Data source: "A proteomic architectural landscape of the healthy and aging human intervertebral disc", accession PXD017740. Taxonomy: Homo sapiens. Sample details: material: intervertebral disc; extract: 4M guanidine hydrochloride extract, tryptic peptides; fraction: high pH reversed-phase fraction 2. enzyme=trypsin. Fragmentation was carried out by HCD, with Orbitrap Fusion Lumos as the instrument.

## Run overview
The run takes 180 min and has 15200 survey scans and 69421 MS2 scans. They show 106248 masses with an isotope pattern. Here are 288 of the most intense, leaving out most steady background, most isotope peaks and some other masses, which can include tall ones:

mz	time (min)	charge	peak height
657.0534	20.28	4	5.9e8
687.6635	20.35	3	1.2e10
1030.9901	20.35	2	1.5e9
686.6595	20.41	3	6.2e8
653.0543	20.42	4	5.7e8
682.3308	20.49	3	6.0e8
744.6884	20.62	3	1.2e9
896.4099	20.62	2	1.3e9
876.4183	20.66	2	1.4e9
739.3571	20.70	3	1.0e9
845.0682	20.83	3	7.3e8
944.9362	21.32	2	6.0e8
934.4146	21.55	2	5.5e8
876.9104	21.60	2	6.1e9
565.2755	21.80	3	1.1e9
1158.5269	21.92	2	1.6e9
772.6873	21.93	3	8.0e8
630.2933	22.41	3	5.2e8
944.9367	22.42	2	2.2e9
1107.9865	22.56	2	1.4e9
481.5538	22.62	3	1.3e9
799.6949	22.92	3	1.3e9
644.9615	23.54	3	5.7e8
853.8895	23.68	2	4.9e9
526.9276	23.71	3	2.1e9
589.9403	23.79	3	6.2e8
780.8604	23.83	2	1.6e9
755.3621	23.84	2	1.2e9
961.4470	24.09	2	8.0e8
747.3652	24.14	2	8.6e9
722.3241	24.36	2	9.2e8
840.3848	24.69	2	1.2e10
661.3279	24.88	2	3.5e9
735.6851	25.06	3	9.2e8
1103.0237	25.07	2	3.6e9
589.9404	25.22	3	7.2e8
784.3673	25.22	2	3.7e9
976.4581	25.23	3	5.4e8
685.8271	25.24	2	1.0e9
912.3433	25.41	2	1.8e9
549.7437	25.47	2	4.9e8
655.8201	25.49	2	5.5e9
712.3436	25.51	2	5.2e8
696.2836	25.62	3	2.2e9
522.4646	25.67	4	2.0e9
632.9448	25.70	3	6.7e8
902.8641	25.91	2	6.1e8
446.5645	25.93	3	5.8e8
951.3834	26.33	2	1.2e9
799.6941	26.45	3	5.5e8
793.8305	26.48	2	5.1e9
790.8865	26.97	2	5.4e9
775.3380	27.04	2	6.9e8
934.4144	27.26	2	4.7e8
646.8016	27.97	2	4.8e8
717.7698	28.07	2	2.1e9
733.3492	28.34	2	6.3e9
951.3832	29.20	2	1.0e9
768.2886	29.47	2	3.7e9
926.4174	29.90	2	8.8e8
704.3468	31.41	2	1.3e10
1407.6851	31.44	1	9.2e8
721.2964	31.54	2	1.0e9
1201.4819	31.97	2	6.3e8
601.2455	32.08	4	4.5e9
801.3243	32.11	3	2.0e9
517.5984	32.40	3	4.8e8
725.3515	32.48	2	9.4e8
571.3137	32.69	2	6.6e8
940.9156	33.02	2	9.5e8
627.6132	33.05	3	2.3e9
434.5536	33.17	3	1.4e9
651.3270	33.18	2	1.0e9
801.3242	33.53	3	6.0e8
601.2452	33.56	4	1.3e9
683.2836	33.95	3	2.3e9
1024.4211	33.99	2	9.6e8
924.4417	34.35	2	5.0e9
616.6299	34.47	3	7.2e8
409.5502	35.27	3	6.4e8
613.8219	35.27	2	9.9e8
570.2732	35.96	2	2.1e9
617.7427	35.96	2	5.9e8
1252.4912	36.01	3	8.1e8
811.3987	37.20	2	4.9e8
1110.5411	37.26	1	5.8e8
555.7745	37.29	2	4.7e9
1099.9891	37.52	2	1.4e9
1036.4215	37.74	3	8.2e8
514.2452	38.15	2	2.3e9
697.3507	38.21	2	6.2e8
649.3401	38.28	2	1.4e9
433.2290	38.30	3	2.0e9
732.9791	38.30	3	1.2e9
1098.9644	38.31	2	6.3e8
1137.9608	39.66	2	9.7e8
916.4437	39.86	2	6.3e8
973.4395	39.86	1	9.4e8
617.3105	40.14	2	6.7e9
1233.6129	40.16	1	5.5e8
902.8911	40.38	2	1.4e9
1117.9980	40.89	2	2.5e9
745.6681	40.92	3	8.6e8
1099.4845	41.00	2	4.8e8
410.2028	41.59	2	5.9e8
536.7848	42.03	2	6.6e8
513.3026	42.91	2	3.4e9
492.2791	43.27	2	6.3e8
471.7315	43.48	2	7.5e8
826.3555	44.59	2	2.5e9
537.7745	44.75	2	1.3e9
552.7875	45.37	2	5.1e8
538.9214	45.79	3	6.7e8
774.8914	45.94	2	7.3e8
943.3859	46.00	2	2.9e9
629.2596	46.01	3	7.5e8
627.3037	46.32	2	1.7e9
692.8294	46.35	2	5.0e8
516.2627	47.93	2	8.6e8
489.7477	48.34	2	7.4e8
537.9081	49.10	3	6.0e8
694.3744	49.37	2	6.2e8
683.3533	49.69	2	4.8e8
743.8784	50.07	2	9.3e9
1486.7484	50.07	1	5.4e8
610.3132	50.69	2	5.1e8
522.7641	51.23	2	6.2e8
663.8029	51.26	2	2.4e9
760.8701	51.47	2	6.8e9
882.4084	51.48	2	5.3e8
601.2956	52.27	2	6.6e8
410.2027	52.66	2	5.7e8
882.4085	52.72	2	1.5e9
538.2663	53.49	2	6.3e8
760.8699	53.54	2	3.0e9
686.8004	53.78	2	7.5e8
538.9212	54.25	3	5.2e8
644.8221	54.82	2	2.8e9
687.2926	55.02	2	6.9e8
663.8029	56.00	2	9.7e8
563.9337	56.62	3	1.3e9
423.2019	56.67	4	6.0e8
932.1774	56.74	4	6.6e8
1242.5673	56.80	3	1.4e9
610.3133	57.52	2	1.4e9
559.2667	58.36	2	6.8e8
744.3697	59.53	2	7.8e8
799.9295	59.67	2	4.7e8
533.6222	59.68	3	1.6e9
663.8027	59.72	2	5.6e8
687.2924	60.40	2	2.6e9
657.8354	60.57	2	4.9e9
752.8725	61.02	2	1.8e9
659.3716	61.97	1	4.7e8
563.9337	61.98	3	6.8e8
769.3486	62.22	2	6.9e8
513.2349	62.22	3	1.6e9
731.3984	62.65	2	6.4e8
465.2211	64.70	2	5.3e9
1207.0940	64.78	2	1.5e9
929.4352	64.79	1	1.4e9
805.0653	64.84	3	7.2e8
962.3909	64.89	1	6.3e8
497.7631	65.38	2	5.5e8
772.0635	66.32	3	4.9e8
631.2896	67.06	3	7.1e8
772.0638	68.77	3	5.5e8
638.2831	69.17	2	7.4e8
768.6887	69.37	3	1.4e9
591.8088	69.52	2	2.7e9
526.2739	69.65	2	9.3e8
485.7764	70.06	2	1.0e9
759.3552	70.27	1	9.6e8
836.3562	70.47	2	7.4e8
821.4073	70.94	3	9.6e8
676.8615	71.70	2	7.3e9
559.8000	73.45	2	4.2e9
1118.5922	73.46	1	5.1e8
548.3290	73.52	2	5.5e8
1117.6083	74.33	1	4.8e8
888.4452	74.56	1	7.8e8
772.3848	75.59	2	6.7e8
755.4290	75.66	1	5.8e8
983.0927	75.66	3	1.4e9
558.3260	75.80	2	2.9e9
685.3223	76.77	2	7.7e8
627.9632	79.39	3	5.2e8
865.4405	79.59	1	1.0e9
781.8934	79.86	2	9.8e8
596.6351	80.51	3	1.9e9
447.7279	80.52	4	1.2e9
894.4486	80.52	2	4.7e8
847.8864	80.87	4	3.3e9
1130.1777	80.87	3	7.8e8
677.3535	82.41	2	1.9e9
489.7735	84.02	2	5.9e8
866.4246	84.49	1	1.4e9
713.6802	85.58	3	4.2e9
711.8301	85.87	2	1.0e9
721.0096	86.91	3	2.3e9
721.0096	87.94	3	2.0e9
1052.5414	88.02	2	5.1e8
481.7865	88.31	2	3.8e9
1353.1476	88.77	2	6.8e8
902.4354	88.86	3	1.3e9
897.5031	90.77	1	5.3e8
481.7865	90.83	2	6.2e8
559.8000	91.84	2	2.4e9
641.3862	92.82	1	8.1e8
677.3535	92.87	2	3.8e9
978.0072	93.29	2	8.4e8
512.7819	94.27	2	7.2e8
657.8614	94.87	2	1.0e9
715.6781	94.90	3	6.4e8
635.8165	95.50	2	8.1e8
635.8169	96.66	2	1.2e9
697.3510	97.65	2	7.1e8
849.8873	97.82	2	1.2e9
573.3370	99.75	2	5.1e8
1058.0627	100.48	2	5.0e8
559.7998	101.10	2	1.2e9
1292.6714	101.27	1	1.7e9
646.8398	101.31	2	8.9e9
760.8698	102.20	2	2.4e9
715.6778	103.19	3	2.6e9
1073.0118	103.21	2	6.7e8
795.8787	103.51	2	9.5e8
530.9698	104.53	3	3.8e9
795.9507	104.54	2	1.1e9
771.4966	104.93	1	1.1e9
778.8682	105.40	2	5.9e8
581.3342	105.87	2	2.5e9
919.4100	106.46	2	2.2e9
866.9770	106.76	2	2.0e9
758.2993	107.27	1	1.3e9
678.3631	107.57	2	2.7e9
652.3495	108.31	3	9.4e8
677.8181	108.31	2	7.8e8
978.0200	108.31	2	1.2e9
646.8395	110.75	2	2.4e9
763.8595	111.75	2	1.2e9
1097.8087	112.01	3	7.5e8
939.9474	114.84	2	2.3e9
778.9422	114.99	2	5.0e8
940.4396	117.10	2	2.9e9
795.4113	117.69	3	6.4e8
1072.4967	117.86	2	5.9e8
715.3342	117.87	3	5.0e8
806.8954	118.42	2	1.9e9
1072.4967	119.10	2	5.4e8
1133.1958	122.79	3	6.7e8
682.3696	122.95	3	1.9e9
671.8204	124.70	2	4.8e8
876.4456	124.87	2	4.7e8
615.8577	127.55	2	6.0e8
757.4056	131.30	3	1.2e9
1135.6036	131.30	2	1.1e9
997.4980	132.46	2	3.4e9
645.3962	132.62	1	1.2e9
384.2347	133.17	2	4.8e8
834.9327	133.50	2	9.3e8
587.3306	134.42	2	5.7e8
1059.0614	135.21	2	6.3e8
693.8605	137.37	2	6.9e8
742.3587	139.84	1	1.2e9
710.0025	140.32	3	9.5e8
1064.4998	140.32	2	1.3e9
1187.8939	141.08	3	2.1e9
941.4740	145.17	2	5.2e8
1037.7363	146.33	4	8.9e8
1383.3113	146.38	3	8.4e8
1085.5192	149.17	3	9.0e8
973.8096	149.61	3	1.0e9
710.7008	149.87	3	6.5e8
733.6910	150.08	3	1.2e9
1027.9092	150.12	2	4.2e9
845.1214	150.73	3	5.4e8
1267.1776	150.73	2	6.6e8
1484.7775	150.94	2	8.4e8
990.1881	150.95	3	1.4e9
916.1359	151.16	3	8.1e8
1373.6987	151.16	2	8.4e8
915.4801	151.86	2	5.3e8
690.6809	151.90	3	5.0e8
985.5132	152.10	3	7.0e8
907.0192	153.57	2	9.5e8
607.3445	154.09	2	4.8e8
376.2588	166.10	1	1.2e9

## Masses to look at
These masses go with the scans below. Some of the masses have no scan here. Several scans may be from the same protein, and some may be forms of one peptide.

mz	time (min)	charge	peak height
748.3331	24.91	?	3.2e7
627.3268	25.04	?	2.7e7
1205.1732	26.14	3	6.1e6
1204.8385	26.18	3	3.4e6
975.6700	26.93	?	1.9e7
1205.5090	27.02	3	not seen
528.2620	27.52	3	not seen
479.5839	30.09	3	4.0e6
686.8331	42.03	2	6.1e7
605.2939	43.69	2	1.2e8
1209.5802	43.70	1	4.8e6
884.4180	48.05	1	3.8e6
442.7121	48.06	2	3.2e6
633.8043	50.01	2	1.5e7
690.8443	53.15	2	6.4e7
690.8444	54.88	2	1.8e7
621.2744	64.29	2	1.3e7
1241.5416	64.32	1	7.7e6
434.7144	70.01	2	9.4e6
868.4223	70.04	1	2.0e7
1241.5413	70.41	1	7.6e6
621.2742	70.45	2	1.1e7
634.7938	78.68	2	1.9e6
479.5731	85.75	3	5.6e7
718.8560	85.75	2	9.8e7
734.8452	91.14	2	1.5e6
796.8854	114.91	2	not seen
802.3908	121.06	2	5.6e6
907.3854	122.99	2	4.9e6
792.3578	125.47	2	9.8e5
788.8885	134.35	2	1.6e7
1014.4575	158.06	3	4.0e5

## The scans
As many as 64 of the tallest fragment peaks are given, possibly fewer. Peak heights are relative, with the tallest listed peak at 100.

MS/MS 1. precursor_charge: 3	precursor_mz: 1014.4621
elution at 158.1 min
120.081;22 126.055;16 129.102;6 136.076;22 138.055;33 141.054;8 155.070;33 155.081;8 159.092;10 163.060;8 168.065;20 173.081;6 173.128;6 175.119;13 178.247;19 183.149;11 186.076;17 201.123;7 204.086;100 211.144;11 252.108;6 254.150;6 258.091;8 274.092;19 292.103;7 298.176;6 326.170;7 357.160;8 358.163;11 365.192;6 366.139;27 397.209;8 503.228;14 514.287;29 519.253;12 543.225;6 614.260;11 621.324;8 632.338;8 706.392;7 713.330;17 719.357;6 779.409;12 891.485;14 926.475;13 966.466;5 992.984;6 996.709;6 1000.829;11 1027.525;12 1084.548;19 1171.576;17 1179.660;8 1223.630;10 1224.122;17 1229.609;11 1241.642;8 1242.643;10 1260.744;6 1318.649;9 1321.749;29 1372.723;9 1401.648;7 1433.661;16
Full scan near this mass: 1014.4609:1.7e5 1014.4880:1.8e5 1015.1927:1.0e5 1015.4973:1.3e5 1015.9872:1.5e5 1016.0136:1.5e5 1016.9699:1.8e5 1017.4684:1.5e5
Leading candidate: C[Carbamidomethyl]DPGLAVGYDEFNAVDFSGTFFINTER, probability 0.99
Source protein: Thrombospondin-1 (THBS1, P07996)
Matched peaks: 120.081 [imm. F] | 136.076 [imm. Y] | 1084.548 [y9] | 713.330 [b7] | 1171.576 [y10] | 1433.661 [y12] | 926.475 [y7] | 175.119 [y1] | 1027.525 [y8] | 519.253 [y4] | 779.409 [y6] | 614.260 [b6] | 1318.649 [y11] | 632.338 [y5] | 543.225 [b5]

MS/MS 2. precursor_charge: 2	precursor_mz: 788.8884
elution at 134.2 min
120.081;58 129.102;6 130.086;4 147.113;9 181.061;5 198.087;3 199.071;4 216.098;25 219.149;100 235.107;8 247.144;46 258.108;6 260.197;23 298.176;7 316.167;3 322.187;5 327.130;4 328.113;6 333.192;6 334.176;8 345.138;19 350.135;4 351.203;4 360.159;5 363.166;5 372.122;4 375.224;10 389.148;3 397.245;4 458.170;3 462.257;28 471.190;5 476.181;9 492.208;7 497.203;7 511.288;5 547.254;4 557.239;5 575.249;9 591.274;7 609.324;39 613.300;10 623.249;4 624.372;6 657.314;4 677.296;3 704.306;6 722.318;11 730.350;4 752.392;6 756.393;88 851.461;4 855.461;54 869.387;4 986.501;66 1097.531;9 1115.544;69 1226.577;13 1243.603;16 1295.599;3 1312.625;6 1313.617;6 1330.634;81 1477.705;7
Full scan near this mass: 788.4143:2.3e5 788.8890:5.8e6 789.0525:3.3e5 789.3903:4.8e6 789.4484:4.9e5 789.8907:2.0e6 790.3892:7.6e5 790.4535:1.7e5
Leading candidate: VFSQEMVFFSDLK, probability 0.99
Source protein: Thrombospondin-1 (THBS1, P07996)
Matched peaks: 219.149 [a2] | 756.393 [y6] | 1330.634 [y11] | 986.501 [y8] | 120.081 [imm. F] | 855.461 [y7] | 247.144 [b2] | 609.324 [y5] | 462.257 [y4] | 216.098 [int(SQ)] | 260.197 [y2] | 345.138 [int(SQE)] | 1243.603 [y10] | 1226.577 [y10-17] | 722.318 [b6] | 375.224 [y3] | 613.300 [y10-18^2] | 476.181 [int(SQEM)] | 147.113 [y1] | 334.176 [b3] | 235.107 [int(FS)] | 497.203 [int(FFSD)] | 492.208 [int(FSQE)] | 591.274 [b5] | 1477.705 [y12] | 1313.617 [y11-17] | 704.306 [b6-18] | 1312.625 [y11-18] | 258.108 [int(QE)] | 129.102 [y1-18] | 363.166 [int(FSQ)] | 360.159 [int(EMV)] | 657.314 [y11-17^2] | 730.350 [y12-18^2] | 350.135 [int(FSD)] | 327.130 [int(SQE-18)] | 130.086 [y1-17] | 389.148 [int(QEM)] | 198.087 [int(SQ-18)] | 316.167 [b3-18]

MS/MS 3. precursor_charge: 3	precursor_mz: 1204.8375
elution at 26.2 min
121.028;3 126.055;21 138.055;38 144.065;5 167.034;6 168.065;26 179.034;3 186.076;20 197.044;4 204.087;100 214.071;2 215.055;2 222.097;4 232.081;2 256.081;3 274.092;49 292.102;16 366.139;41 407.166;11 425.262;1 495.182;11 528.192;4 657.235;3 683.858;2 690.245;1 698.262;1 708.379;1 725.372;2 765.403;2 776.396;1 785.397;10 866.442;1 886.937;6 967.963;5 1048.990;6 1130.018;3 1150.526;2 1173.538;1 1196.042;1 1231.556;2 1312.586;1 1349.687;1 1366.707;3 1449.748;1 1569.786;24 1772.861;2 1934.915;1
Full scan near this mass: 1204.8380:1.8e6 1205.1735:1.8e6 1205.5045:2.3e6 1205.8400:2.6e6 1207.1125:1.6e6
Leading candidate: VVN[Glycan:HexNAc5Hex4NeuAc2]STTGPGEHLR, probability 0.90
Source protein: Thrombospondin-1 (THBS1, P07996)
Matched peaks: 204.087 [oxonium HexNAc] | 274.092 [oxonium NeuAc-H2O] | 366.139 [oxonium HexHexNAc] | 138.055 [oxonium HexNAc fragment] | 168.065 [oxonium HexNAc-2H2O] | 1569.786 [Y1] | 186.076 [oxonium HexNAc-H2O] | 292.102 [oxonium NeuAc] | 785.397 [Y1^2] | 886.937 [Y2^2] | 1048.990 [Y4^2] | 967.963 [Y3^2] | 144.065 [oxonium HexNAc fragment] | 528.192 [oxonium Hex2HexNAc] | 1130.018 [Y5^2] | 657.235 [oxonium HexHexNAcNeuAc] | 1366.707 [Y0] | 765.403 [y7] | 1772.861 [Y2] | 683.858 [Y0^2] | 1934.915 [Y3] | 708.379 [y6] | 425.262 [y3] | 866.442 [y8]

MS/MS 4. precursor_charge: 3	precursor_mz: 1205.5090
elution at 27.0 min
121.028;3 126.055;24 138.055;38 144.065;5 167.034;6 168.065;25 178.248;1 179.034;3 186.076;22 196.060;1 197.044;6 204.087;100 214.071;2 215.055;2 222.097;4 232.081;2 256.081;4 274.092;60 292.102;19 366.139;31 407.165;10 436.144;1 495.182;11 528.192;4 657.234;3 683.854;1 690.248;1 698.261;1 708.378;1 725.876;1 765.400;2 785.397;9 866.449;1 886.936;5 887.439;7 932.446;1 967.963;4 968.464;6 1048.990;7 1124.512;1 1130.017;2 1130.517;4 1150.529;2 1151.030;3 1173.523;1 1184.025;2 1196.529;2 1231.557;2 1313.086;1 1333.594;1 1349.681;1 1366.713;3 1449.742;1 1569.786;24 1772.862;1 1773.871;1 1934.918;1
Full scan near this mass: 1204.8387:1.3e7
Leading candidate: VVN[Glycan:HexNAc5Hex4NeuAc2]STTGPGEHLR via the M+2 peak, probability 0.90
Source protein: Thrombospondin-1 (THBS1, P07996)
Matched peaks: 204.087 [oxonium HexNAc] | 274.092 [oxonium NeuAc-H2O] | 138.055 [oxonium HexNAc fragment] | 366.139 [oxonium HexHexNAc] | 168.065 [oxonium HexNAc-2H2O] | 1569.786 [Y1] | 186.076 [oxonium HexNAc-H2O] | 292.102 [oxonium NeuAc] | 785.397 [Y1^2] | 887.439 [Y2^2 M+1] | 1048.990 [Y4^2] | 968.464 [Y3^2 M+1] | 886.936 [Y2^2] | 144.065 [oxonium HexNAc fragment] | 967.963 [Y3^2] | 528.192 [oxonium Hex2HexNAc] | 1130.517 [Y5^2 M+1] | 1366.713 [Y0] | 657.234 [oxonium HexHexNAcNeuAc] | 1130.017 [Y5^2] | 765.400 [y7] | 1773.871 [Y2 M+1] | 683.854 [Y0^2] | 708.378 [y6] | 866.449 [y8] | 1772.862 [Y2] | 1934.918 [Y3]

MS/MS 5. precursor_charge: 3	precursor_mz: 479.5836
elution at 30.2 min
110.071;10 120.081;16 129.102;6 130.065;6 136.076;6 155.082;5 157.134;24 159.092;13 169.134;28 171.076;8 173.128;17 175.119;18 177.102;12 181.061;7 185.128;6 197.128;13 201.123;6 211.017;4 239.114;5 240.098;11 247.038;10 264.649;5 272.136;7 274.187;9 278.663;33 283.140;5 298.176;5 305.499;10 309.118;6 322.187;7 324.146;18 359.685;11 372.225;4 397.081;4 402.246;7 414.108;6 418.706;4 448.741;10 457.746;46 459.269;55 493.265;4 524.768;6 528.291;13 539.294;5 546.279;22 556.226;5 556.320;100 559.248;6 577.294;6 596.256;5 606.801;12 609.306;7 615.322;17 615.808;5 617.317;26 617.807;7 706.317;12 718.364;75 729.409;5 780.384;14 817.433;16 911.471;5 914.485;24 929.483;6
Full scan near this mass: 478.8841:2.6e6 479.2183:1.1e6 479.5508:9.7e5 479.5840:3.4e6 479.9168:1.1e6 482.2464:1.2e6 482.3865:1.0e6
Leading candidate: ALWHTGNTPGQVR, probability 0.99
Source protein: Thrombospondin-1 (THBS1, P07996) (or a close relative)
Matched peaks: 556.320 [y5] | 459.269 [y4] | 278.663 [y5^2] | 157.134 [a2] | 175.119 [y1] | 780.384 [b7] | 159.092 [imm. W] | 110.071 [imm. H] | 274.187 [y2] | 617.807 [y11-18^2] | 402.246 [y3] | 929.483 [y9] | 185.128 [b2] | 524.768 [y10-18^2] | 911.471 [y9-18] | 539.294 [y5-17] | 283.140 [int(PGQ)]

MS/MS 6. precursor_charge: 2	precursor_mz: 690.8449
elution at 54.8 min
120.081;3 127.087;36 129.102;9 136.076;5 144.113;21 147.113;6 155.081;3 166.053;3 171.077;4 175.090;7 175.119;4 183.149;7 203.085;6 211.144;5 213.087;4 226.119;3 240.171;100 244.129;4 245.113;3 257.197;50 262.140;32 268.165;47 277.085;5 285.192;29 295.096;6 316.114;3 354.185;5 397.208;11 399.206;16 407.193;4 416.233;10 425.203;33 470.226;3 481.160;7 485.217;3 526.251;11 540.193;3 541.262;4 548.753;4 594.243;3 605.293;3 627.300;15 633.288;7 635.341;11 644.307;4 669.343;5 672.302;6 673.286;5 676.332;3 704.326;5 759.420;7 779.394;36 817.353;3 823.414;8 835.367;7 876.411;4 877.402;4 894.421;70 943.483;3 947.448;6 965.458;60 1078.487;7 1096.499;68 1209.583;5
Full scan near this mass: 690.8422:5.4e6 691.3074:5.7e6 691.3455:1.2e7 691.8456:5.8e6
Leading candidate: K[Carbamyl]IMADSGPIYDK, probability 0.90
Source protein: Thrombospondin-1 (THBS1, P07996)
Matched peaks: 894.421 [y8] | 1096.499 [y10] | 965.458 [y9] | 257.197 [a2] | 268.165 [b2-17] | 127.087 [int(GP-28)] | 779.394 [y7] | 425.203 [y3] | 262.140 [y2] | 285.192 [b2] | 144.113 [a1] | 399.206 [b3-17] | 635.341 [y5] | 416.233 [b3] | 129.102 [y1-18] | 175.090 [int(MA-28)] | 1078.487 [y10-18] | 183.149 [int(PI-28)] | 203.085 [int(MA)] | 672.302 [b6-17] | 147.113 [y1] | 947.448 [y9-18] | 1209.583 [y11] | 211.144 [int(PI)] | 136.076 [imm. Y] | 876.411 [y8-18] | 244.129 [y2-18] | 877.402 [y8-17] | 407.193 [y3-18] | 548.753 [y10^2] | 245.113 [y2-17] | 155.081 [int(GP)] | 605.293 [y11^2]

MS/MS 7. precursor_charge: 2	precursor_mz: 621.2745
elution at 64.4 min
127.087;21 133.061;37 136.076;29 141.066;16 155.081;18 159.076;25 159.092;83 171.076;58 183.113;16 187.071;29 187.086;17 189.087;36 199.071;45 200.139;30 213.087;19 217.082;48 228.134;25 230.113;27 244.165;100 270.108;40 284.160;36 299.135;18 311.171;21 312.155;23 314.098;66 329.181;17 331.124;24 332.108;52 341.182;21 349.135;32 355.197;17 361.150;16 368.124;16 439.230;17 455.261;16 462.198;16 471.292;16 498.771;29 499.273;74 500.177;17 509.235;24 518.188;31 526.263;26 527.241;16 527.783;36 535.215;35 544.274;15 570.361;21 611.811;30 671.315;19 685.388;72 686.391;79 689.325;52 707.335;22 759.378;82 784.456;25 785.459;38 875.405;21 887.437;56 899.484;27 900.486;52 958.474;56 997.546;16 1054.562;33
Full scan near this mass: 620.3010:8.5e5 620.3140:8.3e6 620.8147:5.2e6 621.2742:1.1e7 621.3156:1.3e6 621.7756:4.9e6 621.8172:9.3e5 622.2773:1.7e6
Leading candidate: QVTQSYWDTN, probability 0.99
Source protein: Thrombospondin-1 (THBS1, P07996)
Matched peaks: 159.092 [imm. W] | 689.325 [b6-18] | 332.108 [y3-17] | 217.082 [y2-17] | 133.061 [y1] | 535.215 [y4] | 349.135 [y3] | 518.188 [y4-17] | 200.139 [a2] | 136.076 [imm. Y] | 526.263 [b5-18] | 228.134 [b2] | 331.124 [y3-18] | 312.155 [b3-17] | 707.335 [b6] | 311.171 [b3-18] | 875.405 [b7-18] | 439.230 [b4-18] | 329.181 [b3] | 527.241 [b5-17] | 544.274 [b5]

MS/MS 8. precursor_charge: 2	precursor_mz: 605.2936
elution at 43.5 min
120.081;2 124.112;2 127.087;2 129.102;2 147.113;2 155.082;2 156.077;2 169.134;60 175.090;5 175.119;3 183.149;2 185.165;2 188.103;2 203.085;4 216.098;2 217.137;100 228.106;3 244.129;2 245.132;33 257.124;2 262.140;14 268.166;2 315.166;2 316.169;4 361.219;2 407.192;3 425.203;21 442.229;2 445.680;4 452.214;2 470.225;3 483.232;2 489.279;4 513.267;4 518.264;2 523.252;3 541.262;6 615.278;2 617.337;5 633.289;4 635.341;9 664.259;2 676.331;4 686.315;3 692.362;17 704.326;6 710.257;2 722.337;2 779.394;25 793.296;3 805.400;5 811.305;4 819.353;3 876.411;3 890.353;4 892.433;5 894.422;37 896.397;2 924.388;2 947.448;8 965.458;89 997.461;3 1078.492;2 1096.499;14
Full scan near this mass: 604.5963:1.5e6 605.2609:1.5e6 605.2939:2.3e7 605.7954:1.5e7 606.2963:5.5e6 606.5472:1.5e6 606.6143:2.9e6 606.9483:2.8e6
Compared with scan 6, the neutral mass is about 171.10 Da lighter. The peaks in common include scan 6's y1, y2, y3, y5, y7, y8, y9 and y10. Shifted by that mass: scan 6's b3 to 245.132 (b2 here).
Leading candidate: IMADSGPIYDK, probability 0.99
Source protein: Thrombospondin-1 (THBS1, P07996)
Matched peaks: 217.137 [a2] | 965.458 [y9] | 894.422 [y8] | 245.132 [b2] | 779.394 [y7] | 425.203 [y3] | 692.362 [y6] | 1096.499 [y10] | 262.140 [y2] | 635.341 [y5] | 947.448 [y9-18] | 175.090 [int(MA-28)] | 316.169 [b3] | 203.085 [int(MA)] | 407.192 [y3-18] | 876.411 [y8-18] | 147.113 [y1] | 244.129 [y2-18] | 268.166 [int(GPI)] | 483.232 [y9^2] | 129.102 [y1-18] | 1078.492 [y10-18] | 155.082 [int(GP)] | 127.087 [int(GP-28)]

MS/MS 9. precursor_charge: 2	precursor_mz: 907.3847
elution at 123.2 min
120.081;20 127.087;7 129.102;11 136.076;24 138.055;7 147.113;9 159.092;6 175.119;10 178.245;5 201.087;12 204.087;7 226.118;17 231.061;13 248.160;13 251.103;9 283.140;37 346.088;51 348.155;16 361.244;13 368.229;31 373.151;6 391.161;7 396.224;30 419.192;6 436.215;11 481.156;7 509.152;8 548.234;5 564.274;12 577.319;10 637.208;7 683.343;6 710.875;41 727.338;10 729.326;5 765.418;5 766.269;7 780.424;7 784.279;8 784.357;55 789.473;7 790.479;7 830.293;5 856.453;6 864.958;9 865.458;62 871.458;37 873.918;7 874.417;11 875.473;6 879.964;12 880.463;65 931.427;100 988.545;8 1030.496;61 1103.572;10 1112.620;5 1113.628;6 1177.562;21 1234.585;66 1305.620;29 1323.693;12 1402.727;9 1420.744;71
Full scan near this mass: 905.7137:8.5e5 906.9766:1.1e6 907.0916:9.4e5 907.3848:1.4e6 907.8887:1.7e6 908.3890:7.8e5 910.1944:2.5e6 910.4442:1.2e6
Leading candidate: DDDYAGFVFGYQSSSR, probability 0.99
Source protein: Thrombospondin-1 (THBS1, P07996) (or a close relative)
Matched peaks: 931.427 [y8] | 1234.585 [y11] | 1030.496 [y9] | 784.357 [y7] | 346.088 [b3] | 1305.620 [y12] | 136.076 [imm. Y] | 1177.562 [y10] | 120.081 [imm. F] | 231.061 [b2] | 564.274 [y5] | 436.215 [y4] | 175.119 [y1] | 727.338 [y6] | 509.152 [b4] | 784.279 [b7] | 481.156 [a4] | 766.269 [b7-18] | 637.208 [b6] | 419.192 [y4-17]

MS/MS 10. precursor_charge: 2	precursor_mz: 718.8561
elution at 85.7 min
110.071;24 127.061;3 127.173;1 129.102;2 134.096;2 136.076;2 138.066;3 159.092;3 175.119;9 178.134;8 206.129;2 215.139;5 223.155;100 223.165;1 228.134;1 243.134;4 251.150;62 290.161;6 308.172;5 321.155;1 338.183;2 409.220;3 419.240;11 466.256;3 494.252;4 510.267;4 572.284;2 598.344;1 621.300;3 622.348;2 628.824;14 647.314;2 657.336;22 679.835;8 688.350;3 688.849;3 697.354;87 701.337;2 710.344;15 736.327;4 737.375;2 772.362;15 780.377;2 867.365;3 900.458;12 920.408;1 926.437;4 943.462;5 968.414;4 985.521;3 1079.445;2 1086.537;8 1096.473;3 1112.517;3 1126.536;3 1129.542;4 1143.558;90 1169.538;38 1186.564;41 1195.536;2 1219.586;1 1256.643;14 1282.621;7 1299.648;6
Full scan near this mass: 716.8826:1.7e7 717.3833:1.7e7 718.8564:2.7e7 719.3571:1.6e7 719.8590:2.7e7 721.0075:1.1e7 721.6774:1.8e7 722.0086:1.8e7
Leading candidate: HIGWK[Carbamyl]DFTAYR, probability 0.90
Source protein: Thrombospondin-1 (THBS1, P07996)
Matched peaks: 223.155 [a2] | 251.150 [b2] | 1186.564 [y9] | 1169.538 [y9-17] | 110.071 [imm. H] | 657.336 [y5] | 772.362 [y6] | 710.344 [prec-17^2] | 175.119 [y1] | 1282.621 [y10-17] | 290.161 [b3-18] | 1299.648 [y10] | 308.172 [b3] | 943.462 [y7] | 494.252 [b4] | 510.267 [y4] | 1129.542 [y8] | 926.437 [y7-17] | 466.256 [a4] | 159.092 [imm. W] | 409.220 [y3] | 1112.517 [y8-17] | 136.076 [imm. Y] | 338.183 [y2] | 780.377 [b6] | 321.155 [y2-17]

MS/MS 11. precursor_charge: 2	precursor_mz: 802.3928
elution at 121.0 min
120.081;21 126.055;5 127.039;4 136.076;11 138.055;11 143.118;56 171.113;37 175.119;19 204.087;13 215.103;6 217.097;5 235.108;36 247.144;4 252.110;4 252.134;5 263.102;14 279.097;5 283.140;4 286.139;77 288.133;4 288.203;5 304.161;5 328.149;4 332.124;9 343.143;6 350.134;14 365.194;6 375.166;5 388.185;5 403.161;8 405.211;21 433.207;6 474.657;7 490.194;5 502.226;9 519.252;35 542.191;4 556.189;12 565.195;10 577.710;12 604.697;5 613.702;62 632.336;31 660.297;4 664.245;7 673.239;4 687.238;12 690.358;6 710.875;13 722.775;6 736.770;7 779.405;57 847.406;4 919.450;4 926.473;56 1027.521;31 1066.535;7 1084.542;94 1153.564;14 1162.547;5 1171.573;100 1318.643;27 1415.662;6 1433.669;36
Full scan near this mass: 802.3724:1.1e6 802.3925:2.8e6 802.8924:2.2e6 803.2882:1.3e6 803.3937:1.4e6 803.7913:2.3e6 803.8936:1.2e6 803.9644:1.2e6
Against scan 1, the neutral mass is about 1437.59 Da lighter. Shared peaks include that scan's y5, y6, y7, y8, y9, y10, y11 and y12.
Leading candidate: AVDFSGTFFINTER, probability 0.99
Source protein: Thrombospondin-1 (THBS1, P07996)
Matched peaks: 1171.573 [y10] | 1084.542 [y9] | 286.139 [b3] | 779.405 [y6] | 143.118 [a2] | 926.473 [y7] | 171.113 [b2] | 235.108 [int(FS)] | 1433.669 [y12] | 519.252 [y4] | 1027.521 [y8] | 632.336 [y5] | 1318.643 [y11] | 120.081 [imm. F] | 405.211 [y3] | 175.119 [y1] | 1153.564 [y10-18] | 350.134 [int(DFS)] | 263.102 [int(DF)] | 332.124 [int(DFS-18)] | 502.226 [b5-18] | 1066.535 [y9-18] | 433.207 [b4] | 1415.662 [y12-18] | 215.103 [int(VD)] | 304.161 [y2] | 388.185 [y3-17] | 217.097 [int(FS-18)] | 660.297 [b7-18]

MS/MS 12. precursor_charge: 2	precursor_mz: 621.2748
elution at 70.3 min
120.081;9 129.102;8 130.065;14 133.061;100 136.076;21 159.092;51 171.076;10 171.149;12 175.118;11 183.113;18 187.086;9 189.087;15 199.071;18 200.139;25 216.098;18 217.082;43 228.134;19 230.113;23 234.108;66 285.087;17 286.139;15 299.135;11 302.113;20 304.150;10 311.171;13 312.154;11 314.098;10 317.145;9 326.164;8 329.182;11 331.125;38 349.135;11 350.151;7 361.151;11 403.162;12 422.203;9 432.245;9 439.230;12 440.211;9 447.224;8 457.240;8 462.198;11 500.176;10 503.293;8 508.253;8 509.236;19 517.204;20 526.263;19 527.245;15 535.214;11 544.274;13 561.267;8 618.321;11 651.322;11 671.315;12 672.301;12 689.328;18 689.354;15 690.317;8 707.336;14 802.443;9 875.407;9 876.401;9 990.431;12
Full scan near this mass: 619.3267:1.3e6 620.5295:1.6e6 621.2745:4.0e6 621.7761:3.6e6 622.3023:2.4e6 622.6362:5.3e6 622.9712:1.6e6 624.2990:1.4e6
The same precursor as scan 7, but 6 min later. The peaks in common include scan 7's b2, b3, b5, b6, y1, y3 and y4.
Leading candidate: QVTQSYWDTN, probability 0.99
Source protein: Thrombospondin-1 (THBS1, P07996)
Matched peaks: 133.061 [y1] | 234.108 [y2] | 159.092 [imm. W] | 217.082 [y2-17] | 331.125 [y3-18] | 200.139 [a2] | 230.113 [int(TQ)] | 136.076 [imm. Y] | 517.204 [y4-18] | 302.113 [int(WD)] | 228.134 [b2] | 526.263 [b5-18] | 216.098 [y2-18] | 689.328 [b6-18] | 527.245 [b5-17] | 707.336 [b6] | 311.171 [b3-18] | 544.274 [b5] | 990.431 [b8-18] | 403.162 [int(WDT)] | 439.230 [b4-18] | 329.182 [b3] | 312.154 [b3-17] | 349.135 [y3] | 299.135 [int(TQS-18)] | 535.214 [y4] | 440.211 [b4-17] | 317.145 [int(TQS)] | 875.407 [b7-18] | 457.240 [b4] | 350.151 [int(YW)]

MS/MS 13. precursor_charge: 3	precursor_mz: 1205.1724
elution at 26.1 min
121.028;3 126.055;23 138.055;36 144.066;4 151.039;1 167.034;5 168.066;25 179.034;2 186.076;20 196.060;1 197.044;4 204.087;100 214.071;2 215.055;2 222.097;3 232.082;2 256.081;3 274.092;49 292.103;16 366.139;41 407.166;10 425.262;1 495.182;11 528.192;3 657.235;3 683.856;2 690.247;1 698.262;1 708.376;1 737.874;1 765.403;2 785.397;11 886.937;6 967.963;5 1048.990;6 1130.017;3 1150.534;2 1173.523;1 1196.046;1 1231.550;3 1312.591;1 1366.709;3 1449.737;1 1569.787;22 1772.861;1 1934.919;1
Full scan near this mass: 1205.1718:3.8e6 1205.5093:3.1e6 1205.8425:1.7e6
Leading candidate: VVN[Glycan:HexNAc5Hex4NeuAc2]STTGPGEHLR via the M+1 peak, probability 0.90
Source protein: Thrombospondin-1 (THBS1, P07996)
Matched peaks: 204.087 [oxonium HexNAc] | 274.092 [oxonium NeuAc-H2O] | 366.139 [oxonium HexHexNAc] | 138.055 [oxonium HexNAc fragment] | 168.066 [oxonium HexNAc-2H2O] | 1569.787 [Y1] | 186.076 [oxonium HexNAc-H2O] | 292.103 [oxonium NeuAc] | 785.397 [Y1^2] | 886.937 [Y2^2] | 1048.990 [Y4^2] | 967.963 [Y3^2] | 144.066 [oxonium HexNAc fragment] | 528.192 [oxonium Hex2HexNAc] | 657.235 [oxonium HexHexNAcNeuAc] | 1130.017 [Y5^2] | 1366.709 [Y0] | 765.403 [y7] | 683.856 [Y0^2] | 1934.919 [Y3] | 1772.861 [Y2] | 708.376 [y6] | 425.262 [y3]

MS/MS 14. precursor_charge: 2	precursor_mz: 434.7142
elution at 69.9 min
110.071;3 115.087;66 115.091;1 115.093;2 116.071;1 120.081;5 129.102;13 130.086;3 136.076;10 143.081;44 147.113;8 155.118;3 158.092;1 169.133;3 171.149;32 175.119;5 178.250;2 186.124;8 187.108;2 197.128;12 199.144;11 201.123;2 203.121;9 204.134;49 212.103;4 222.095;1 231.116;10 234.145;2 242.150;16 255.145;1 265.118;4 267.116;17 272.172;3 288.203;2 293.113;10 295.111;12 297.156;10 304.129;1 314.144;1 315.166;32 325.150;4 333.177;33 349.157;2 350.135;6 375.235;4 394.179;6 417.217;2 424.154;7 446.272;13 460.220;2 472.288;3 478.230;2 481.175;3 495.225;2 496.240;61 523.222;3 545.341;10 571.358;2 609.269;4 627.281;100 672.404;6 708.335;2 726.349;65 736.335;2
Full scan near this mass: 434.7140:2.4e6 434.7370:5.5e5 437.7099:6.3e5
Leading candidate: [Carbamyl]-VVMYEGK, probability 0.85 / anything else, probability 0.15
Source protein: Thrombospondin-1 (THBS1, P07996)
Matched peaks: 627.281 [y5] | 115.087 [a1] | 726.349 [y6] | 496.240 [y4] | 204.134 [y2] | 143.081 [b1] | 333.177 [y3] | 315.166 [y3-18] | 267.116 [int(MY-28)] | 242.150 [b2] | 129.102 [y1-18] | 295.111 [int(MY)] | 136.076 [imm. Y] | 231.116 [int(VM)] | 293.113 [int(YE)] | 203.121 [int(VM-28)] | 186.124 [y2-18] | 147.113 [y1] | 424.154 [int(MYE)] | 394.179 [int(VMY)] | 350.135 [int(YEG)] | 265.118 [int(YE-28)] | 609.269 [y5-18] | 130.086 [y1-17] | 481.175 [int(MYEG)] | 523.222 [int(VMYE)] | 478.230 [y4-18] | 187.108 [y2-17] | 708.335 [y6-18] | 314.144 [y5^2]

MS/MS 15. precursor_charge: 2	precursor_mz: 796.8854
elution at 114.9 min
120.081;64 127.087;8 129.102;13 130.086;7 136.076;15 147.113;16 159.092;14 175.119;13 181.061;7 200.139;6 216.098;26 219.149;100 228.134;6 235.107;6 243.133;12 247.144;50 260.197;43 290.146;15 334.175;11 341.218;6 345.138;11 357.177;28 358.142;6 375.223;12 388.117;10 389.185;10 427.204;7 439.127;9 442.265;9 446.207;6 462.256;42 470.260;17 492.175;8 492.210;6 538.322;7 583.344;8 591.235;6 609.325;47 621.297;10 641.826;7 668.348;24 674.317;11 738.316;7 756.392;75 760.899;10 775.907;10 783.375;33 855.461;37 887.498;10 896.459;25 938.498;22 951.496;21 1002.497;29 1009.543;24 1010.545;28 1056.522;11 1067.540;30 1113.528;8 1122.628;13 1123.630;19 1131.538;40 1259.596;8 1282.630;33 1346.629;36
Compared with scan 2, the neutral mass is about 15.99 Da heavier. Recurring here: scan 2's b3, y1, y2, y3, y4, y5, y6 and y7. Shifted by that mass: scan 2's b6 to 738.316, y8 to 1002.497, y10 to 1259.596, y11 to 1346.629.
Leading candidate: VFSQEM[Oxidation]VFFSDLK, probability 0.99
Source protein: Thrombospondin-1 (THBS1, P07996)
Matched peaks: 219.149 [a2] | 756.392 [y6] | 120.081 [imm. F] | 247.144 [b2] | 609.325 [y5] | 260.197 [y2] | 462.256 [y4] | 855.461 [y7] | 1346.629 [y11] | 1282.630 [y11-64] | 1067.540 [y9-64] | 1002.497 [y8] | 216.098 [int(SQ)] | 938.498 [y8-64] | 147.113 [y1] | 129.102 [y1-18] | 375.223 [y3] | 674.317 [b6-64] | 345.138 [int(SQE)] | 334.175 [b3] | 621.297 [y10-18^2] | 492.175 [int(SQEM[Oxidation])] | 1259.596 [y10] | 130.086 [y1-17] | 738.316 [b6] | 492.210 [int(FSQE)] | 235.107 [int(FS)]

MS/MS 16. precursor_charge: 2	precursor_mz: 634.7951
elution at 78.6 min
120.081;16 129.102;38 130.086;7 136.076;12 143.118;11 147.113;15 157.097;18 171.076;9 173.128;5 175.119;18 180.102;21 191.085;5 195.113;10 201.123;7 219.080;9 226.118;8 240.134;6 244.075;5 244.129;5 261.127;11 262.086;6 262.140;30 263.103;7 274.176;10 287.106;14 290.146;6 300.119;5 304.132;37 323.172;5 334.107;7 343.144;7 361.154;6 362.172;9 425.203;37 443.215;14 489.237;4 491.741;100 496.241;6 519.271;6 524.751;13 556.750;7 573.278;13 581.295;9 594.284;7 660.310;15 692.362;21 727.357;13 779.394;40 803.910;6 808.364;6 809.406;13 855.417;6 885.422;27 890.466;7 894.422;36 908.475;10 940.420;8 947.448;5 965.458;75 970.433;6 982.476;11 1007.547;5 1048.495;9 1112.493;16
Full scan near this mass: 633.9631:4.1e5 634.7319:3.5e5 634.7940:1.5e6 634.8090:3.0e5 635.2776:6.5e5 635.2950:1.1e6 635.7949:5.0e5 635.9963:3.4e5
Against scan 8, the neutral mass is about 59.00 Da heavier. Shared peaks include that scan's y1, y2, y3, y6, y7, y8 and y9. Moved by the same mass: scan 8's b2 to 304.132.
Leading candidate: [Carbamyl]-IM[Oxidation]ADSGPIYDK, probability 0.55 / anything else, probability 0.45
Source protein: Thrombospondin-1 (THBS1, P07996), if the peptide is right
Matched peaks: 965.458 [y9] | 779.394 [y7] | 129.102 [a1] | 425.203 [y3] | 304.132 [b2] | 894.422 [y8] | 262.140 [y2] | 692.362 [y6] | 157.097 [b1] | 1112.493 [y10] | 147.113 [y1] | 524.751 [y10-64^2] | 136.076 [imm. Y] | 1048.495 [y10-64] | 219.080 [int(M[Oxidation]A)] | 334.107 [int(M[Oxidation]AD)] | 556.750 [y10^2] | 130.086 [y1-17] | 240.134 [b2-64] | 191.085 [int(M[Oxidation]A-28)] | 244.129 [y2-18] | 947.448 [y9-18] | 489.237 [int(PIYD)]

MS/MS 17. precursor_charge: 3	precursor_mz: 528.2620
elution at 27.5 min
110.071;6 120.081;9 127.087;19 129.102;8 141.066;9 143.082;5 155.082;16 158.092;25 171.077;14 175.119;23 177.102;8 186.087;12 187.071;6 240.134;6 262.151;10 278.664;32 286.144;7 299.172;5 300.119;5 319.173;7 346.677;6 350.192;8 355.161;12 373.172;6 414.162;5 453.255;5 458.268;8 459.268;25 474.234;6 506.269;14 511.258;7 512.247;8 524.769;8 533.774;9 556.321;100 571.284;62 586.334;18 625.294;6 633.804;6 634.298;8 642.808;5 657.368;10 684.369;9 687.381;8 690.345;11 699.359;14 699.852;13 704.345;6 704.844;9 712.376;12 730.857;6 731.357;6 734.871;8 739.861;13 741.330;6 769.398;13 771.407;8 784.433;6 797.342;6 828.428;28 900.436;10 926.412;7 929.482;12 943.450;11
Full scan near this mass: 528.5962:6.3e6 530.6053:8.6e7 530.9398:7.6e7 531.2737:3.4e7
Against scan 5, this peptide measures about 146.04 Da heavier. Recurring here: scan 5's y1, y4, y5, y5^2 and y9. Moved by the same mass: that scan's b7 to 926.412 (b8 here).
Leading candidate: NALW[Dioxidation]HTGNTPGQVR, probability 0.90
Source protein: Thrombospondin-1 (THBS1, P07996) (or a close relative)
Matched peaks: 556.321 [y5] | 278.664 [y5^2] | 828.428 [y8] | 158.092 [a2] | 459.268 [y4] | 175.119 [y1] | 127.087 [int(PG-28)] | 155.082 [int(PG)] | 186.087 [b2] | 929.482 [y9] | 690.345 [y12-18^2] | 657.368 [y6] | 533.774 [y10^2] | 634.298 [y11-17^2] | 771.407 [y7] | 734.871 [y13^2] | 524.769 [y10-18^2] | 926.412 [b8] | 633.804 [y11-18^2] | 110.071 [imm. H] | 299.172 [b3] | 642.808 [y11^2]

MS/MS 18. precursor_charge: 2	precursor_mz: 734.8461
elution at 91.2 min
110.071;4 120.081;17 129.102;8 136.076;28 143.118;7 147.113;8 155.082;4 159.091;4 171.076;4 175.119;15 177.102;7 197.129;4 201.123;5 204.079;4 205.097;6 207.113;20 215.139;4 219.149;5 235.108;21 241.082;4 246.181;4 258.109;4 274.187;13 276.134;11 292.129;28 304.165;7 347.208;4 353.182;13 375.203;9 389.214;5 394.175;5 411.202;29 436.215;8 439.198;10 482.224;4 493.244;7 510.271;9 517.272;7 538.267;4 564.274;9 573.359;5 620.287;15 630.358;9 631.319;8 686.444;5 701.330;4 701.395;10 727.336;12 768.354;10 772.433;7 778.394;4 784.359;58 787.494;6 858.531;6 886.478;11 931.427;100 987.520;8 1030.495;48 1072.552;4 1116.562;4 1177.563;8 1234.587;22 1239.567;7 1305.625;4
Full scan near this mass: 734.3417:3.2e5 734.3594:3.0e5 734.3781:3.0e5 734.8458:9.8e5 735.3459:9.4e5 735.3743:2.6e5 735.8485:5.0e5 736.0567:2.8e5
Relative to scan 9, the neutral mass is about 345.08 Da lighter. Shared peaks include that scan's y5, y6, y7, y8, y9, y10, y11 and y12. Moved by the same mass: scan 9's b6 to 292.129 (b3 here), b7 to 439.198 (b4 here).
Leading candidate: YAGFVFGYQSSSR, probability 0.99
Source protein: Thrombospondin-1 (THBS1, P07996) (or a close relative)
Matched peaks: 931.427 [y8] | 784.359 [y7] | 1030.495 [y9] | 411.202 [a4] | 292.129 [b3] | 136.076 [imm. Y] | 1234.587 [y11] | 235.108 [b2] | 207.113 [a2] | 120.081 [imm. F] | 175.119 [y1] | 727.336 [y6] | 276.134 [int(AGF)] | 439.198 [b4] | 564.274 [y5] | 375.203 [int(AGFV)] | 510.271 [a5] | 436.215 [y4] | 1177.563 [y10] | 304.165 [int(GFV)] | 177.102 [int(GF-28)] | 205.097 [int(GF)] | 538.267 [b5] | 1305.625 [y12]

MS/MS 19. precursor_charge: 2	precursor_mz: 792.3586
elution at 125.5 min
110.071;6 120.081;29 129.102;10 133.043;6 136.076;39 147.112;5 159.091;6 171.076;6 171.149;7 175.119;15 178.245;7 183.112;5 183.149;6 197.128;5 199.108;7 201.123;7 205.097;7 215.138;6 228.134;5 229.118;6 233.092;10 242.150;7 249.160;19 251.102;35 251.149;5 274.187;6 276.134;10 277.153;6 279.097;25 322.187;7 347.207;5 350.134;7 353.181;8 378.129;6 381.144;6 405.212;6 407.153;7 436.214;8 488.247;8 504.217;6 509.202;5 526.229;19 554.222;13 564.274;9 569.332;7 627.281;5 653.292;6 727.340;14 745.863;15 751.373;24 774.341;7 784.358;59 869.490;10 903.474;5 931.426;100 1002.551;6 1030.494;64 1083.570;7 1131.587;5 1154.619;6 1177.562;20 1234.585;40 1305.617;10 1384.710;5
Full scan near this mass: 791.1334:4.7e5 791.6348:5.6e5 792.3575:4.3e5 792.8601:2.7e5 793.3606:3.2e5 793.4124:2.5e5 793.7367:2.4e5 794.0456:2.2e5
Against scan 18, this peptide measures about 115.03 Da heavier. Recurring here: scan 18's y5, y6, y7, y8, y9, y10, y11 and y12. Shifted by that mass: scan 18's b2 to 350.134 (b3 here), b3 to 407.153 (b4 here), b4 to 554.222 (b5 here), b5 to 653.292 (b6 here).
Leading candidate: DYAGFVFGYQSSSR, probability 0.99
Source protein: Thrombospondin-1 (THBS1, P07996) (or a close relative)
Matched peaks: 931.426 [y8] | 1030.494 [y9] | 784.358 [y7] | 1234.585 [y11] | 136.076 [imm. Y] | 251.102 [a2] | 120.081 [imm. F] | 279.097 [b2] | 1177.562 [y10] | 526.229 [a5] | 175.119 [y1] | 727.340 [y6] | 554.222 [b5] | 276.134 [int(AGF)] | 1305.617 [y12] | 564.274 [y5] | 436.214 [y4] | 407.153 [b4] | 205.097 [int(GF)] | 350.134 [b3] | 653.292 [b6]

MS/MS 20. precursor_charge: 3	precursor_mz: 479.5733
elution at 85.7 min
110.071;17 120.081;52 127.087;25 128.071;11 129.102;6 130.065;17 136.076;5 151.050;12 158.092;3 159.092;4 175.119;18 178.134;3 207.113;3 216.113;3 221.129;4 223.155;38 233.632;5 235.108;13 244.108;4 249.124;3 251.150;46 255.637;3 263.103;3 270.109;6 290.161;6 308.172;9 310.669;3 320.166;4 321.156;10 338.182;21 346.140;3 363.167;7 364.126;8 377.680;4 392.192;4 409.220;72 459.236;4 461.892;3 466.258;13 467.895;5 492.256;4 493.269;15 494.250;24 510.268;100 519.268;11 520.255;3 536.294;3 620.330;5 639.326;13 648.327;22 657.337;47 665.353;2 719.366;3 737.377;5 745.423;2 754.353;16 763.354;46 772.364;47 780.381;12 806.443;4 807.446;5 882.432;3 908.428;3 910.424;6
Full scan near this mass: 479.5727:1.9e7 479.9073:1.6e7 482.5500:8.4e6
Same neutral mass as scan 10, at another charge and at about the same time. Recurring here: scan 10's b4, b6, y1, y2, y3, y4, y5 and y6.
Leading candidate: HIGWK[Carbamyl]DFTAYR, probability 0.90
Source protein: Thrombospondin-1 (THBS1, P07996)
Matched peaks: 510.268 [y4] | 409.220 [y3] | 120.081 [imm. F] | 657.337 [y5] | 772.364 [y6] | 763.354 [b6-17] | 251.150 [b2] | 223.155 [a2] | 494.250 [b4] | 648.327 [b5-17] | 338.182 [y2] | 175.119 [y1] | 110.071 [imm. H] | 754.353 [y6-18] | 466.258 [a4] | 235.108 [int(AY)] | 639.326 [y5-18] | 780.381 [b6] | 321.156 [y2-17] | 308.172 [b3] | 290.161 [b3-18] | 910.424 [b7-17] | 136.076 [imm. Y] | 244.108 [int(GW)] | 159.092 [imm. W] | 221.129 [int(FT-28)] | 377.680 [y6-18^2] | 492.256 [y4-18] | 320.166 [y5-18^2] | 392.192 [y3-17] | 207.113 [int(AY-28)] | 158.092 [y1-17] | 255.637 [y4^2] | 216.113 [int(GW-28)] | 263.103 [int(DF)] | 249.124 [int(FT)] | 665.353 [b5]

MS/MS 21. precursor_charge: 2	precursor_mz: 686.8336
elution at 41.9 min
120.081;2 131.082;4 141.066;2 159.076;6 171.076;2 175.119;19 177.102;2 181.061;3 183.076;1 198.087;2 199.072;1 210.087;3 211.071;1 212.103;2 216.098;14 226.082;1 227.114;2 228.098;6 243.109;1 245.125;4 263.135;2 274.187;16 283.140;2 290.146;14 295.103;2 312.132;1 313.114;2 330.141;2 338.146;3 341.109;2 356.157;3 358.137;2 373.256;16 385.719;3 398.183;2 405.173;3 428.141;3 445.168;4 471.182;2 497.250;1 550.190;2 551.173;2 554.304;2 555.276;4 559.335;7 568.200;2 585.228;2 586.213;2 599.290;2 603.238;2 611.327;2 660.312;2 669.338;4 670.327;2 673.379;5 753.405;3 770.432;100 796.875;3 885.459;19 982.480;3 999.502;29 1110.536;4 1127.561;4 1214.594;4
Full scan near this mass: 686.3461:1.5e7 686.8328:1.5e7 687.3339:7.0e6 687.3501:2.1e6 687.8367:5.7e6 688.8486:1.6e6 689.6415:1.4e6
Leading candidate: GTSQNDPNWVVR, probability 0.99
Source protein: Thrombospondin-1 (THBS1, P07996)
Matched peaks: 770.432 [y6] | 999.502 [y8] | 885.459 [y7] | 175.119 [y1] | 373.256 [y3] | 274.187 [y2] | 216.098 [int(SQ)] | 559.335 [y4] | 228.098 [b3-18] | 159.076 [b2] | 673.379 [y5] | 555.276 [y9-18^2] | 445.168 [int(SQND)] | 1110.536 [y9-17] | 131.082 [a2] | 1214.594 [y10] | 1127.561 [y9] | 753.405 [y6-17] | 385.719 [y6^2] | 356.157 [b4-18] | 982.480 [y8-17] | 212.103 [int(PN)] | 198.087 [int(SQ-18)] | 585.228 [b6-18] | 603.238 [b6] | 398.183 [int(PNW)] | 141.066 [b2-18] | 330.141 [int(SQN)] | 586.213 [b6-17] | 471.182 [b5-17] | 358.137 [int(QND)] | 599.290 [y10-17^2] | 312.132 [int(SQN-18)] | 497.250 [int(PNWV)] | 243.109 [int(QN)]

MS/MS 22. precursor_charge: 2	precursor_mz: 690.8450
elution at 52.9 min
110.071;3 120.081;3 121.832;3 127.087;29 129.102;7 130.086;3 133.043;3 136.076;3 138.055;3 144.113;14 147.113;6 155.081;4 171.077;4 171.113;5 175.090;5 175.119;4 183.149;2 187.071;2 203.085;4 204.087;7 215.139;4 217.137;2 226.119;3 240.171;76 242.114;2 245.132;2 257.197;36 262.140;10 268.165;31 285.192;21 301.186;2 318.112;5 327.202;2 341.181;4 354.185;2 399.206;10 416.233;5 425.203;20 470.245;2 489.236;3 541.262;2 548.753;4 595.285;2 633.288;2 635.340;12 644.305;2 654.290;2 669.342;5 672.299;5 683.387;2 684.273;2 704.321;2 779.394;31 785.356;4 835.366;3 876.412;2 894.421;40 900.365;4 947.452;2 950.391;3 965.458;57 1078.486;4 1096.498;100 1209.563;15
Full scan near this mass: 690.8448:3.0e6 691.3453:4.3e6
Same precursor as scan 6, but 2 min earlier. Shared peaks include scan 6's y2, y3, y5, y7, y8, y9, y10 and y10^2.
Leading candidate: K[Carbamyl]IMADSGPIYDK, probability 0.90
Source protein: Thrombospondin-1 (THBS1, P07996)
Matched peaks: 1096.498 [y10] | 965.458 [y9] | 894.421 [y8] | 257.197 [a2] | 779.394 [y7] | 268.165 [b2-17] | 127.087 [int(GP-28)] | 285.192 [b2] | 425.203 [y3] | 144.113 [a1] | 635.340 [y5] | 262.140 [y2] | 399.206 [b3-17] | 129.102 [y1-18] | 147.113 [y1] | 416.233 [b3] | 175.090 [int(MA-28)] | 672.299 [b6-17] | 318.112 [int(MAD)] | 155.081 [int(GP)] | 203.085 [int(MA)] | 1078.486 [y10-18] | 548.753 [y10^2] | 136.076 [imm. Y] | 489.236 [int(PIYD)] | 130.086 [y1-17] | 947.452 [y9-18] | 876.412 [y8-18] | 242.114 [int(SGP)] | 217.137 [int(IM-28)] | 245.132 [int(IM)] | 187.071 [int(AD)] | 470.245 [b4-17]

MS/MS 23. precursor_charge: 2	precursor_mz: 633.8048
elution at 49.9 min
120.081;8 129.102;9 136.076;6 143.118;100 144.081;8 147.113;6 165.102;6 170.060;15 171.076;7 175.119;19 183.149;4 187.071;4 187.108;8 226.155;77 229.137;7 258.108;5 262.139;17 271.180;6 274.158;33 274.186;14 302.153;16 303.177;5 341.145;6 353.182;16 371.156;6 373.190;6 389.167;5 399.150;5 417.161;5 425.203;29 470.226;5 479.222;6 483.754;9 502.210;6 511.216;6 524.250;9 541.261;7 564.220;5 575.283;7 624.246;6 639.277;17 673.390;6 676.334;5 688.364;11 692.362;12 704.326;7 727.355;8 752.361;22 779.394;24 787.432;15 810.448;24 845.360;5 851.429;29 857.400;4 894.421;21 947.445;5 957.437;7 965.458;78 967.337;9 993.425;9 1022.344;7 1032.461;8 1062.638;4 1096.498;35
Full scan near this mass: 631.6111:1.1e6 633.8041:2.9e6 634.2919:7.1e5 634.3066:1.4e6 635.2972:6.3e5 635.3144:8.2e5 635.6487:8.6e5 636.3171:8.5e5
Compared with scan 8, this peptide measures about 57.02 Da heavier. Recurring here: that scan's y1, y2, y3, y6, y7, y8, y9 and y10. Moved by the same mass: scan 8's b2 to 302.153, b3 to 373.190.
Leading candidate: [Carbamidomethyl]-IMADSGPIYDK, probability 0.60 / IM[Carbamidomethyl]ADSGPIYDK, probability 0.10 / anything else, probability 0.30
Same sequence; the site is what is uncertain.
Source protein: Thrombospondin-1 (THBS1, P07996), if the peptide is right
Matched peaks (top candidate): 143.118 [a1] | 965.458 [y9] | 1096.498 [y10] | 274.158 [a2] | 425.203 [y3] | 779.394 [y7] | 894.421 [y8] | 262.139 [y2] | 302.153 [b2] | 692.362 [y6] | 129.102 [y1-18] | 373.190 [b3] | 136.076 [imm. Y] | 147.113 [y1] | 947.445 [y9-18] | 187.071 [int(AD)]

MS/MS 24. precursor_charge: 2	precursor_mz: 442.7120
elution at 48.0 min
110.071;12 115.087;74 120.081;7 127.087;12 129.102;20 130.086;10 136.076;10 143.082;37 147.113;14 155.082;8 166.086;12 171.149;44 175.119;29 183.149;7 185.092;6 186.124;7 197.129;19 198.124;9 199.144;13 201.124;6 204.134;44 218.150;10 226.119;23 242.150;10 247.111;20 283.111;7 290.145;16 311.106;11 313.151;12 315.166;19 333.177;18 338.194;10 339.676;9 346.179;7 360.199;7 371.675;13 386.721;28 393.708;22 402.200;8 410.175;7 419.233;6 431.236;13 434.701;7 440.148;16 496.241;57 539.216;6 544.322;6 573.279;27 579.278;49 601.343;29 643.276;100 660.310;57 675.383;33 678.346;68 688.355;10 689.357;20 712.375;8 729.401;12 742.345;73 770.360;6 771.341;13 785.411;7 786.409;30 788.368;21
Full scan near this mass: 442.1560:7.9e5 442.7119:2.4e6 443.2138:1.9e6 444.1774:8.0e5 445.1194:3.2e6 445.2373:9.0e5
Compared with scan 14, this peptide measures about 16.00 Da heavier. The peaks in common include scan 14's b1, b2, y1, y2, y3 and y4. Shifted by that mass: scan 14's y5 to 643.276, y6 to 742.345.
Leading candidate: [Carbamyl]-VVM[Oxidation]YEGK, probability 0.85 / anything else, probability 0.15
Source protein: Thrombospondin-1 (THBS1, P07996)
Matched peaks: 643.276 [y5] | 115.087 [a1] | 742.345 [y6] | 678.346 [y6-64] | 496.241 [y4] | 579.278 [y5-64] | 204.134 [y2] | 143.082 [b1] | 129.102 [y1-18] | 315.166 [y3-18] | 333.177 [y3] | 440.148 [int(M[Oxidation]YE)] | 147.113 [y1] | 371.675 [y6^2] | 242.150 [b2] | 136.076 [imm. Y] | 130.086 [y1-17] | 339.676 [y6-64^2] | 186.124 [y2-18] | 410.175 [int(VM[Oxidation]Y)] | 539.216 [int(VM[Oxidation]YE)]

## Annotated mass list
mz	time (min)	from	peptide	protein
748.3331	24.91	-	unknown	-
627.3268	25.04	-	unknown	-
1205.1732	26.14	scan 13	VVN[Glycan:HexNAc5Hex4NeuAc2]STTGPGEHLR via the M+1 peak	THBS1
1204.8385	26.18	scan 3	VVN[Glycan:HexNAc5Hex4NeuAc2]STTGPGEHLR	THBS1
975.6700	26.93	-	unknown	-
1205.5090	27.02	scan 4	VVN[Glycan:HexNAc5Hex4NeuAc2]STTGPGEHLR via the M+2 peak	THBS1
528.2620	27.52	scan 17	NALW[Dioxidation]HTGNTPGQVR	THBS1 (or a close relative)
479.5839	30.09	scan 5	ALWHTGNTPGQVR	THBS1 (or a close relative)
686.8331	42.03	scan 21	GTSQNDPNWVVR	THBS1
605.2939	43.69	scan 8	IMADSGPIYDK	THBS1
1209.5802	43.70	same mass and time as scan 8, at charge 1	IMADSGPIYDK	THBS1
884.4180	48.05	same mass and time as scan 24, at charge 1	[Carbamyl]-VVM[Oxidation]YEGK	THBS1
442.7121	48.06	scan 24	[Carbamyl]-VVM[Oxidation]YEGK	THBS1
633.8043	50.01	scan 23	[Carbamidomethyl]-IMADSGPIYDK (uncertain)	THBS1, if the peptide is right
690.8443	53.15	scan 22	K[Carbamyl]IMADSGPIYDK	THBS1
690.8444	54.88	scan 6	K[Carbamyl]IMADSGPIYDK	THBS1
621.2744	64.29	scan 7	QVTQSYWDTN	THBS1
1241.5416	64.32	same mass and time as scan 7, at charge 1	QVTQSYWDTN	THBS1
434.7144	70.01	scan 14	[Carbamyl]-VVMYEGK	THBS1
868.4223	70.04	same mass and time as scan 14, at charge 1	[Carbamyl]-VVMYEGK	THBS1
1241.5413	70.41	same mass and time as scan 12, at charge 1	QVTQSYWDTN	THBS1
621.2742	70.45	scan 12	QVTQSYWDTN	THBS1
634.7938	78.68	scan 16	[Carbamyl]-IM[Oxidation]ADSGPIYDK (uncertain)	THBS1, if the peptide is right
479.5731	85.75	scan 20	HIGWK[Carbamyl]DFTAYR	THBS1
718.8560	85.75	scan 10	HIGWK[Carbamyl]DFTAYR	THBS1
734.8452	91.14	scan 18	YAGFVFGYQSSSR	THBS1 (or a close relative)
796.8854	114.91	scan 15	VFSQEM[Oxidation]VFFSDLK	THBS1
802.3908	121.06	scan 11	AVDFSGTFFINTER	THBS1
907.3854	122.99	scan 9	DDDYAGFVFGYQSSSR	THBS1 (or a close relative)
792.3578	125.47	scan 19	DYAGFVFGYQSSSR	THBS1 (or a close relative)
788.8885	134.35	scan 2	VFSQEMVFFSDLK	THBS1
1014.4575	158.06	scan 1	C[Carbamidomethyl]DPGLAVGYDEFNAVDFSGTFFINTER	THBS1

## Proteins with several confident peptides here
- Scans 1, 2, 3, 4, 5, 6, 7, 8, 9, 10, 11, 12, 13, 14, 15, 17, 18, 19, 20, 21, 22 and 24: 15 peptides of Thrombospondin-1 (THBS1, P07996). These scans cover residues 969-980, 992-1034, 1042-1051, 1065-1091, 1099-1109, 1123-1141 and 1152-1164 of its 1170 residues. 5 of the peptides could also come from a close relative. Scans 16 and 23 may belong here too.